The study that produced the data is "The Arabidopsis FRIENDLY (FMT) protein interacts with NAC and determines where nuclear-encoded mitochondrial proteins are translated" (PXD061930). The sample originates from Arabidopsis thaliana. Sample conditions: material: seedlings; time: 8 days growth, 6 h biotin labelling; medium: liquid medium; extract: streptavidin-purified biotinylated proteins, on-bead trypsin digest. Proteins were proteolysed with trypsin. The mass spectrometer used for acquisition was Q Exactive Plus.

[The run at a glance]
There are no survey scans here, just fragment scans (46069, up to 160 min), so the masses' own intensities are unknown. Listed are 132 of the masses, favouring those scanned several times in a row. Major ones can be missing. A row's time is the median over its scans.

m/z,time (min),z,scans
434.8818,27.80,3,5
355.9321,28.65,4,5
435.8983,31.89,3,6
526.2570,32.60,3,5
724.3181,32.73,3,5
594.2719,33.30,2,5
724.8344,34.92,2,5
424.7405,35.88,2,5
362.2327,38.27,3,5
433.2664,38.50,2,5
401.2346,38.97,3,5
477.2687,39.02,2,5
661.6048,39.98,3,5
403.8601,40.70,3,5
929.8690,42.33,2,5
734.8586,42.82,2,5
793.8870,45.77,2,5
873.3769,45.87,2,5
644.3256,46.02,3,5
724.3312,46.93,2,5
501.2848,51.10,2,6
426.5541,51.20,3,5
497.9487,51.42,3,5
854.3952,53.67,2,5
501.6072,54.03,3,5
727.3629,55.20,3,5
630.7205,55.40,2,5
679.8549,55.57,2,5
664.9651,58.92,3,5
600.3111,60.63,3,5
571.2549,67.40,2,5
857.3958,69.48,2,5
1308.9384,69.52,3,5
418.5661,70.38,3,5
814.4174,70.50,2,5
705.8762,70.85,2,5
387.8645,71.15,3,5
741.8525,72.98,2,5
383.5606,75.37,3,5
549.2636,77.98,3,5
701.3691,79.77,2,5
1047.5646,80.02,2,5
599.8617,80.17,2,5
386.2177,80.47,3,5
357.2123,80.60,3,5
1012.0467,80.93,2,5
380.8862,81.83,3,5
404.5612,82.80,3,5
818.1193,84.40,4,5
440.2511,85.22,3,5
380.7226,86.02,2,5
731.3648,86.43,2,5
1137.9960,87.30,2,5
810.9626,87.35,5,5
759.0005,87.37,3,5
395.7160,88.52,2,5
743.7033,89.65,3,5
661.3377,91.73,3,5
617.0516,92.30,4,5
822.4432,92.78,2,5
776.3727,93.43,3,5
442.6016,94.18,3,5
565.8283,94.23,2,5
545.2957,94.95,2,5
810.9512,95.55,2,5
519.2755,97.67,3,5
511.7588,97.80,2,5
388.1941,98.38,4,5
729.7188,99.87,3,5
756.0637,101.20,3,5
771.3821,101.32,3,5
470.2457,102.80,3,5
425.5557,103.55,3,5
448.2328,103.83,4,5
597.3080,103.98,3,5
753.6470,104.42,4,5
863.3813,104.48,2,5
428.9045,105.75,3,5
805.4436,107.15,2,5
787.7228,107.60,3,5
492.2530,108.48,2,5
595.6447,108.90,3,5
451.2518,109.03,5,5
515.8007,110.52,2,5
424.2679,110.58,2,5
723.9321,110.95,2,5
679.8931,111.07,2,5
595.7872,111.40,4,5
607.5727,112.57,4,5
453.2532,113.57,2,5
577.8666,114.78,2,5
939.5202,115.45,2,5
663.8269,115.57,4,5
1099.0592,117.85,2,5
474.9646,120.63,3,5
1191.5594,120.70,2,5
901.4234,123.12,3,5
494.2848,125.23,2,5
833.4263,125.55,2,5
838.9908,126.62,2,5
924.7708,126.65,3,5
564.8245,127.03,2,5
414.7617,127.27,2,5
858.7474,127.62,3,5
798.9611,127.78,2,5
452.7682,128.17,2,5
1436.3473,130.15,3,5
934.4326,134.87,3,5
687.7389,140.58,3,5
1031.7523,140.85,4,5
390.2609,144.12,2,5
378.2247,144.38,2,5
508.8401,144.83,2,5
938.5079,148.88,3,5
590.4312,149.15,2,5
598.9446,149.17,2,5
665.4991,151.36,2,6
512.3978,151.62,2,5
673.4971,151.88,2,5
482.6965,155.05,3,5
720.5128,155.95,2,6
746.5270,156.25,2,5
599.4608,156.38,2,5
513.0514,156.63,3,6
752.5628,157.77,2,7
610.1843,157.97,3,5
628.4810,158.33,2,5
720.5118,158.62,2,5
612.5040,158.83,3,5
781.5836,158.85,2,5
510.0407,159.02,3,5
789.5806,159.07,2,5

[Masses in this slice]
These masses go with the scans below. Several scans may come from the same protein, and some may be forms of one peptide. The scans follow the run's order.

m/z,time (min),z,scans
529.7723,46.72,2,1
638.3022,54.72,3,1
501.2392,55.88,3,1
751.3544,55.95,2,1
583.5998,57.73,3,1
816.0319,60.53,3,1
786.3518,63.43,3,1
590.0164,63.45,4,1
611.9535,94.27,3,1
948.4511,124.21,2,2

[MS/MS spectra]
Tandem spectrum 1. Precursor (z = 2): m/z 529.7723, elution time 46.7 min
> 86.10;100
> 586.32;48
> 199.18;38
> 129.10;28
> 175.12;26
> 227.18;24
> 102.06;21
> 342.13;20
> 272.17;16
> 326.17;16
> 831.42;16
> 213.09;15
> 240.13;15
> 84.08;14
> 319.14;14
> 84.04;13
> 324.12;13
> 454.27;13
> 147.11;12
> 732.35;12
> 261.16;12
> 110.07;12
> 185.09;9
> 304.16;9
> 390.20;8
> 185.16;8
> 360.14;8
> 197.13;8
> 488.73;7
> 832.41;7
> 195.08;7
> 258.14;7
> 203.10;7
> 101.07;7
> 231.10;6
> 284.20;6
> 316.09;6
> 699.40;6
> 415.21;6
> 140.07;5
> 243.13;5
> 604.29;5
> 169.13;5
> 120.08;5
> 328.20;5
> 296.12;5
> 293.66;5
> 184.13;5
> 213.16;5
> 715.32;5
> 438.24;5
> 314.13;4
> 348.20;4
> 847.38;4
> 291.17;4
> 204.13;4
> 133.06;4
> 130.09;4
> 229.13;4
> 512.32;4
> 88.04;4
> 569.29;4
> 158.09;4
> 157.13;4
Ions assigned:
- y1, 133.06
- y2, 261.16
- y3, 390.20
- y5, 586.32
- y5^2+, 293.66
- y6, 699.40
- b2, 231.10
- b3, 360.14
- y5-17, 569.29
- b2-18, 213.09
- b3-18, 342.13
- a1, 102.06
- a2, 203.10
- int(PVE), 326.17
- int(PVEK), 454.27
- immonium E-18, 84.04
- immonium K-17, 84.08
- immonium L/I, 86.10
Candidate peptides: {"ETELPVEKN": "99%"}
Source protein: YTH domain-containing protein ECT3 (ECT3, F4K1Z0)

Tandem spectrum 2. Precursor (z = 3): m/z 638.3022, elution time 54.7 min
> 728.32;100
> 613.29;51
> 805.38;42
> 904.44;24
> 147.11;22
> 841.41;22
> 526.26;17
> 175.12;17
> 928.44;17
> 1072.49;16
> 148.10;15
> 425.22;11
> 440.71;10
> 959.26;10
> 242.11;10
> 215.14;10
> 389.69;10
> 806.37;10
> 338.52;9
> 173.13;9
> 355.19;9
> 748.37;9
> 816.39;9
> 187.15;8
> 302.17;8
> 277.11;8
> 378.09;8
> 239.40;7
Ions assigned:
- y1, 175.12
- y3, 425.22
- y4, 526.26
- y5, 613.29
- y6, 728.32
- y7, 841.41
- y8, 928.44
- b10, 1072.49
- b8-18^2+, 440.71
Candidate peptides: {"LKDHESTSSSLDSTSYR": "90%"}
Source protein: Serine/threonine-protein kinase EDR1 (EDR1, Q9FPR3)

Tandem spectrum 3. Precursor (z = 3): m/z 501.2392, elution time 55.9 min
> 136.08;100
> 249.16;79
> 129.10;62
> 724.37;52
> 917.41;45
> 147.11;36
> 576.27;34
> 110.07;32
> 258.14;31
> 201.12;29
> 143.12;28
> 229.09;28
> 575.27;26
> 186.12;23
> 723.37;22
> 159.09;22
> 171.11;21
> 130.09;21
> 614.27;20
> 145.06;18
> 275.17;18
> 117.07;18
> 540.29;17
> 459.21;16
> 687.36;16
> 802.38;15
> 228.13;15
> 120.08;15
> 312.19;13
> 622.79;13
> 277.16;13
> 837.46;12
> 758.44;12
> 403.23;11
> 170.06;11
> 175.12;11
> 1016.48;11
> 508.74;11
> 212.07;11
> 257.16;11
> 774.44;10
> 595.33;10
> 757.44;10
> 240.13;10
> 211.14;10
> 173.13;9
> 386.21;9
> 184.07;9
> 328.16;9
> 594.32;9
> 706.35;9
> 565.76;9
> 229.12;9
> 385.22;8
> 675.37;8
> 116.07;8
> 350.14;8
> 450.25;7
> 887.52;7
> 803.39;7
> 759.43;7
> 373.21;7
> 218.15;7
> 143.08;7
Ions assigned:
- y1, 147.11
- y2, 275.17
- y3, 403.23
- y4, 540.29
- y5, 687.36
- y6, 802.38
- y7, 917.41
- y7^2+, 459.21
- y8, 1016.48
- y8^2+, 508.74
- y9^2+, 565.76
- y10^2+, 622.79
- b2, 145.06
- b3, 258.14
- b11^2+, 614.27
- y1-18, 129.10
- y1-17, 130.09
- y2-18, 257.16
- y3-18, 385.22
- y3-17, 386.21
- b3-18, 240.13
- a2, 117.07
- int(NNV), 328.16
- immonium H, 110.07
- immonium F, 120.08
Candidate peptides: {"SGLNNVDDFHQQK": "99%"}
Source protein: Serine/threonine-protein kinase EDR1 (EDR1, Q9FPR3)

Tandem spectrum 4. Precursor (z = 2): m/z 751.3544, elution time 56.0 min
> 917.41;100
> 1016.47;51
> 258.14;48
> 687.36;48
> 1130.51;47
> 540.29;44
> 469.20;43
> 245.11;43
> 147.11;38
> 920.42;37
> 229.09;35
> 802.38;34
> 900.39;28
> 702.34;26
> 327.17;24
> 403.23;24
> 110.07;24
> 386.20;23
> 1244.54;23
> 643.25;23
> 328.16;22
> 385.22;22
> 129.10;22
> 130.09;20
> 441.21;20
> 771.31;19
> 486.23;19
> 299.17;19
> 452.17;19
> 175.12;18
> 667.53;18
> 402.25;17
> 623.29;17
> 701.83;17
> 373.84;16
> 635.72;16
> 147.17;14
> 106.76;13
Same neutral mass as scan 3, in a different charge state and at about the same time. The peaks in common include that scan's b3, y1, y3, y4, y5, y6, y7 and y8.
Ions assigned:
- y1, 147.11
- y3, 403.23
- y4, 540.29
- y5, 687.36
- y6, 802.38
- y7, 917.41
- y8, 1016.47
- y9, 1130.51
- b3, 258.14
- b5, 486.23
- y1-18, 129.10
- y1-17, 130.09
- y3-18, 385.22
- y3-17, 386.20
- y7-17, 900.39
- b5-17, 469.20
- int(NN), 229.09
- int(NNV), 328.16
- immonium H, 110.07
Candidate peptides: {"SGLNNVDDFHQQK": "99%"}
Source protein: Serine/threonine-protein kinase EDR1 (EDR1, Q9FPR3)

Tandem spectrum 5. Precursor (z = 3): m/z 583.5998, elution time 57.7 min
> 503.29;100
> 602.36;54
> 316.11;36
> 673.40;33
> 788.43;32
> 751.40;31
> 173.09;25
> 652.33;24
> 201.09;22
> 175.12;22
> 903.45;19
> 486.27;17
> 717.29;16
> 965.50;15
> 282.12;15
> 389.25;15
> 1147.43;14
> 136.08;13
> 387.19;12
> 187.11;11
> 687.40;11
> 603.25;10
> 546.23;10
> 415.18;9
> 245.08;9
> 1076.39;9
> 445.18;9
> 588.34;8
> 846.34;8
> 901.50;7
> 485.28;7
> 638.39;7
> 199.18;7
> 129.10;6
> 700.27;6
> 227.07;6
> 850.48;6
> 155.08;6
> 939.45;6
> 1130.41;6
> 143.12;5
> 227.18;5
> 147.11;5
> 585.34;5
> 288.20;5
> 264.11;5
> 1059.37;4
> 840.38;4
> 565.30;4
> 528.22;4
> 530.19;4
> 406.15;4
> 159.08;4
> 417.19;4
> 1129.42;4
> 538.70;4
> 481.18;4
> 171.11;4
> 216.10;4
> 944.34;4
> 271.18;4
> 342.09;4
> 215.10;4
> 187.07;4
Ions assigned:
- y1, 175.12
- y2, 288.20
- y3, 389.25
- y4, 503.29
- y5, 602.36
- y6, 673.40
- y7, 788.43
- y8, 903.45
- b3, 282.12
- b4, 445.18
- b5, 546.23
- b6, 603.25
- b7, 717.29
- b8, 846.34
- b9^2+, 481.18
- b10, 1076.39
- b10^2+, 538.70
- b11, 1147.43
- y2-17, 271.18
- y4-18, 485.28
- y4-17, 486.27
- y5-17, 585.34
- b3-18, 264.11
- b5-18, 528.22
- b7-17, 700.27
- b9-17, 944.34
- b10-17, 1059.37
- b10-17^2+, 530.19
- b11-18, 1129.42
- b11-17, 1130.41
- a4, 417.19
- int(AV-28), 143.12
- int(TG), 159.08
- int(AV), 171.11
- int(DA), 187.07
- int(NT), 216.10
- int(ED-18), 227.07
- int(ED), 245.08
- immonium Y, 136.08
Candidate peptides: {"GSHYTGNEDDAVNTIR": "99%"}
Source protein: Serine/threonine-protein kinase EDR1 (EDR1, Q9FPR3)

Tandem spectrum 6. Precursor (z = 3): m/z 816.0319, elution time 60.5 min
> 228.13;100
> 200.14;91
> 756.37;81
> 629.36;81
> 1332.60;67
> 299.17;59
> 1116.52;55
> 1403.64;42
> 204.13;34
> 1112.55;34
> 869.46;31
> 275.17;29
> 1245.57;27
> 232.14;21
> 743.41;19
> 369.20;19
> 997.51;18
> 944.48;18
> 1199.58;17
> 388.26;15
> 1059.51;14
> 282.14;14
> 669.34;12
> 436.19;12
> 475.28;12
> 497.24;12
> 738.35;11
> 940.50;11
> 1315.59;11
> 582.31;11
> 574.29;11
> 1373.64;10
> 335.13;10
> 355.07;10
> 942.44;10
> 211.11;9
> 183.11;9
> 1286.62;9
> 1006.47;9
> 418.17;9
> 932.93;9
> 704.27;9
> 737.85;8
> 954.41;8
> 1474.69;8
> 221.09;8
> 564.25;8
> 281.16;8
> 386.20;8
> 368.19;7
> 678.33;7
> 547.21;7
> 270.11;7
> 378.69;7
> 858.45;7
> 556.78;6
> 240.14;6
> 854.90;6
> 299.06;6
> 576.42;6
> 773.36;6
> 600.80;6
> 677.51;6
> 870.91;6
Ions assigned:
- y2, 232.14
- y3, 369.20
- y5, 582.31
- y6, 669.34
- y7, 756.37
- y7^2+, 378.69
- y8, 869.46
- y9, 940.50
- y10, 997.51
- y11, 1112.55
- y11^2+, 556.78
- y12, 1199.58
- y13, 1286.62
- y14, 1373.64
- y15, 1474.69
- y15^2+, 737.85
- y16^2+, 773.36
- y17^2+, 854.90
- b2, 221.09
- b3, 335.13
- b4, 436.19
- b5, 564.25
- y19-18^2+, 932.93
- b4-18, 418.17
- b5-17, 547.21
- b9-18, 954.41
- y15^2+ isotope, 738.35
Candidate peptides: {"YGNTQSSYATSSSN[Deamidated]GAISSNVHGR": "99%"}
Source protein: Serine/threonine-protein kinase EDR1 (EDR1, Q9FPR3)

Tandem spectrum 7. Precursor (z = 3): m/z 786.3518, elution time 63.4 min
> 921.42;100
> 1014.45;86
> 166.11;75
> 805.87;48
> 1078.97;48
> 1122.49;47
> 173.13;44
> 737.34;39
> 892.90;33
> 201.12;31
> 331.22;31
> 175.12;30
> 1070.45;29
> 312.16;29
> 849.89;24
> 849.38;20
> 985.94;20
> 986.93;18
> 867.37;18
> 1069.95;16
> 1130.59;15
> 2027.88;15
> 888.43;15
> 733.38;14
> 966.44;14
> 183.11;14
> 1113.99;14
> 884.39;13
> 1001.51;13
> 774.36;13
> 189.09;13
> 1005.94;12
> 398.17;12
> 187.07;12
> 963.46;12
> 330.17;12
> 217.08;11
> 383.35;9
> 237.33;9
Ions assigned:
- y1, 175.12
- y2, 331.22
- y2^2+, 166.11
- y13^2+, 737.34
- y14^2+, 805.87
- y15^2+, 849.38
- y16^2+, 892.90
- y17^2+, 921.42
- y18^2+, 985.94
- y19, 2027.88
- y19^2+, 1014.45
- y20^2+, 1078.97
- y21^2+, 1122.49
- b2, 201.12
- b3, 330.17
- y19-17^2+, 1005.94
- y20-17^2+, 1070.45
- b2-18, 183.11
- b3-18, 312.16
- a2, 173.13
- int(EG), 187.07
- int(SE-28), 189.09
- int(SE), 217.08
- y15^2+ isotope, 849.89
Candidate peptides: {"LSEGEGSSHSSMANYSSSLDRR": "99%"}
Source protein: Serine/threonine-protein kinase EDR1 (EDR1, Q9FPR3)

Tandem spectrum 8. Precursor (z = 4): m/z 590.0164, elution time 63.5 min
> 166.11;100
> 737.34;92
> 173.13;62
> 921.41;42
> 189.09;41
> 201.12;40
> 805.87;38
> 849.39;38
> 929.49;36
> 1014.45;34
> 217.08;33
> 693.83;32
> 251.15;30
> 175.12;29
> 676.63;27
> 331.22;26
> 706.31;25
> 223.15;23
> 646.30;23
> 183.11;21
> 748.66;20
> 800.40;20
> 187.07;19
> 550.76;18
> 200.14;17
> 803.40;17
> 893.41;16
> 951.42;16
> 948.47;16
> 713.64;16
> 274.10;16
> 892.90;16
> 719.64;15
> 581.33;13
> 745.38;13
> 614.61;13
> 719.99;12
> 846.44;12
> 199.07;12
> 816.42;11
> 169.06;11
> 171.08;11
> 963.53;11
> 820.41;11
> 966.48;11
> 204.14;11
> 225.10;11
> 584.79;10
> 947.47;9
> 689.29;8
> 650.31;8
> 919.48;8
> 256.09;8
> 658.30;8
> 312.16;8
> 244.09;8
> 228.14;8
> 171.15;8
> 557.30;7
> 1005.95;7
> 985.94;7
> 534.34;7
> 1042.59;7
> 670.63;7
Same neutral mass as scan 7, in a different charge state and at about the same time. Shared peaks include that scan's y2^2+, y13^2+, y14^2+, y15^2+, y16^2+, y17^2+, y18^2+ and y19^2+.
Ions assigned:
- y1, 175.12
- y2, 331.22
- y2^2+, 166.11
- y10^2+, 584.79
- y11^2+, 650.31
- y12^2+, 693.83
- y13^2+, 737.34
- y14^2+, 805.87
- y15^2+, 849.39
- y16^2+, 892.90
- y17^2+, 921.41
- y17^3+, 614.61
- y18^2+, 985.94
- y19^2+, 1014.45
- y19^3+, 676.63
- y21^3+, 748.66
- b2, 201.12
- y7-17, 803.40
- b2-18, 183.11
- b3-18, 312.16
- a2, 173.13
- int(EG-18), 169.06
- int(EG), 187.07
- int(SE-28), 189.09
- int(SE-18), 199.07
- int(SE), 217.08
- int(SH), 225.10
- int(GEG), 244.09
- int(SEG-18), 256.09
- int(SEG), 274.10
Candidate peptides: {"LSEGEGSSHSSMANYSSSLDRR": "99%"}
Source protein: Serine/threonine-protein kinase EDR1 (EDR1, Q9FPR3)

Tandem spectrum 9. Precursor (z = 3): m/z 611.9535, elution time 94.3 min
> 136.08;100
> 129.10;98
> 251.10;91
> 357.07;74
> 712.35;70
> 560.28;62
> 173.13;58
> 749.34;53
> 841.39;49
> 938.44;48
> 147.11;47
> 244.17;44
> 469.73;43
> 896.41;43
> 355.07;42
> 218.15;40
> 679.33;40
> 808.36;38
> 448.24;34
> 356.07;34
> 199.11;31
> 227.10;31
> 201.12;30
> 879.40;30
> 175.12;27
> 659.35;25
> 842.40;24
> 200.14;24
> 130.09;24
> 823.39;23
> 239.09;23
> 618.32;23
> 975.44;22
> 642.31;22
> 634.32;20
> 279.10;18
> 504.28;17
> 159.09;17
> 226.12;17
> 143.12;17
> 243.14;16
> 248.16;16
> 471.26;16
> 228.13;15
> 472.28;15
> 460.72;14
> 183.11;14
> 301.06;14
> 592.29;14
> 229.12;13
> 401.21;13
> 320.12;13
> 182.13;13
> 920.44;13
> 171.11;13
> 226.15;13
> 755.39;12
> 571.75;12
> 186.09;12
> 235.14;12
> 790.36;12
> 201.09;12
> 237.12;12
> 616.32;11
Ions assigned:
- y1, 147.11
- y2, 218.15
- y4, 448.24
- y6, 712.35
- y7, 841.39
- y8, 938.44
- y8^2+, 469.73
- b2, 279.10
- b5, 634.32
- b6, 749.34
- b7, 896.41
- y1-18, 129.10
- y1-17, 130.09
- y2-18, 200.14
- y2-17, 201.12
- y8-18, 920.44
- y8-18^2+, 460.72
- a2, 251.10
- int(PE-28), 199.11
- int(EA), 201.09
- int(PE), 227.10
- int(ID), 229.12
- int(NK), 243.14
- int(NKID), 471.26
- int(KIDF), 504.28
- immonium Y, 136.08
Candidate peptides: {"DYNKIDFPETYTEAK": "99%"}
Source protein: YTH domain-containing protein ECT3 (ECT3, F4K1Z0)

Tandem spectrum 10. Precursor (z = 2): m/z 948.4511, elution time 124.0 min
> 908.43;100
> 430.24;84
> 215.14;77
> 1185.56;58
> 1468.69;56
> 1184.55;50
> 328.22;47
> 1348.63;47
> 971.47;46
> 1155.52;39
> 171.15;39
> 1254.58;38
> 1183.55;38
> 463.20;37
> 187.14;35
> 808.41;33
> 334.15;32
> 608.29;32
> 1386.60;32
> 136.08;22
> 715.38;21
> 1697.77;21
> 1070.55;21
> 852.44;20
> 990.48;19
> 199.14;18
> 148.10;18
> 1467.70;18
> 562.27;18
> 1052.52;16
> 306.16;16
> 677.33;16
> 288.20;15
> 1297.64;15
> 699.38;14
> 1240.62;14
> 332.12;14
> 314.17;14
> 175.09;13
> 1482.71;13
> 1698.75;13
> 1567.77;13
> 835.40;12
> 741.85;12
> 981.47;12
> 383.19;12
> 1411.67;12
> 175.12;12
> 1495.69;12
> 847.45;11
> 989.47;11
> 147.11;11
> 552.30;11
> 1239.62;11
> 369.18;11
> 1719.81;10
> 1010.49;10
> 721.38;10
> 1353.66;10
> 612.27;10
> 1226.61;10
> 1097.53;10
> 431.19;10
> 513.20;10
Ions assigned:
- y1, 147.11
- y6, 608.29
- y7, 721.38
- y8, 808.41
- y9, 971.47
- y10, 1070.55
- y11, 1185.56
- y12, 1348.63
- y13, 1495.69
- y15, 1697.77
- b2, 199.14
- b3, 314.17
- y10-18, 1052.52
- b4-18, 383.19
- a2, 171.15
- int(DSFY), 513.20
- immonium Y, 136.08
Candidate peptides: {"VVDSFYDVYSLSTDSAK": "99%"}
Source protein: Serine/threonine-protein kinase EDR1 (EDR1, Q9FPR3)

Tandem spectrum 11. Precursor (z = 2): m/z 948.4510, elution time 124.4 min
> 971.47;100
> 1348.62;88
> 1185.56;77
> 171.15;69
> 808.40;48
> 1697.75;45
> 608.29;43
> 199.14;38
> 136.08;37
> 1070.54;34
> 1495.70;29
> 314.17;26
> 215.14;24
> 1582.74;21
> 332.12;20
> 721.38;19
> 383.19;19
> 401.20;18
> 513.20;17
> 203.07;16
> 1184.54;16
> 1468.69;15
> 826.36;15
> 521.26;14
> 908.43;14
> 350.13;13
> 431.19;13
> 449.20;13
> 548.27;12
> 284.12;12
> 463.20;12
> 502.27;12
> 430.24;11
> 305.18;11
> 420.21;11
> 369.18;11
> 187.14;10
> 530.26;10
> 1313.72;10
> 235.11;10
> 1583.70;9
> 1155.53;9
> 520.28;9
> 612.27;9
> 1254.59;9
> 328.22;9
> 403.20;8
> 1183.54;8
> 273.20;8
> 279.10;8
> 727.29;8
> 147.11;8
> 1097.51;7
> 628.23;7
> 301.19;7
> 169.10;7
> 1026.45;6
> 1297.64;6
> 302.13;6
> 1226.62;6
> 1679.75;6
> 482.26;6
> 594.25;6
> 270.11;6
Same precursor as scan 10 and at about the same time. Recurring here: scan 10's y7, y8, y9, y10, y11, y12, y13 and y15.
Ions assigned:
- y1, 147.11
- y3, 305.18
- y4, 420.21
- y5, 521.26
- y6, 608.29
- y7, 721.38
- y8, 808.40
- y9, 971.47
- y10, 1070.54
- y11, 1185.56
- y12, 1348.62
- y13, 1495.70
- y14, 1582.74
- y15, 1697.75
- b2, 199.14
- b3, 314.17
- b4, 401.20
- b5, 548.27
- b7, 826.36
- y15-18, 1679.75
- b4-18, 383.19
- b5-18, 530.26
- a2, 171.15
- a5, 520.28
- int(DS), 203.07
- int(SF), 235.11
- int(YD), 279.10
- int(VDS-18), 284.12
- int(VDS), 302.13
- int(DSF-18), 332.12
- int(DSF), 350.13
- int(VDSF), 449.20
- int(DSFY), 513.20
- immonium Y, 136.08
Candidate peptides: {"VVDSFYDVYSLSTDSAK": "99%"}
Source protein: Serine/threonine-protein kinase EDR1 (EDR1, Q9FPR3)

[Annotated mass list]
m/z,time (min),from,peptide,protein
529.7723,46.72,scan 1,ETELPVEKN,ECT3
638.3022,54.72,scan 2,LKDHESTSSSLDSTSYR,EDR1
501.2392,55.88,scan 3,SGLNNVDDFHQQK,EDR1
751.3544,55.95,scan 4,SGLNNVDDFHQQK,EDR1
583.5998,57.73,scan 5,GSHYTGNEDDAVNTIR,EDR1
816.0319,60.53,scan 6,YGNTQSSYATSSSN[Deamidated]GAISSNVHGR,EDR1
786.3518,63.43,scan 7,LSEGEGSSHSSMANYSSSLDRR,EDR1
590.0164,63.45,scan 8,LSEGEGSSHSSMANYSSSLDRR,EDR1
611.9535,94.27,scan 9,DYNKIDFPETYTEAK,ECT3
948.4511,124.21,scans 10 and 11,VVDSFYDVYSLSTDSAK,EDR1

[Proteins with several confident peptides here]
- Scans 1 and 9: 2 peptides of YTH domain-containing protein ECT3 (ECT3, F4K1Z0). These scans cover residues 248-262 and 481-489 of its 495 residues.
- Scans 2, 3, 4, 5, 6, 7, 8, 10 and 11: 6 peptides of Serine/threonine-protein kinase EDR1 (EDR1, Q9FPR3). These scans cover residues 148-164, 293-308, 361-382, 476-488, 532-555 and 632-648 of its 933 residues.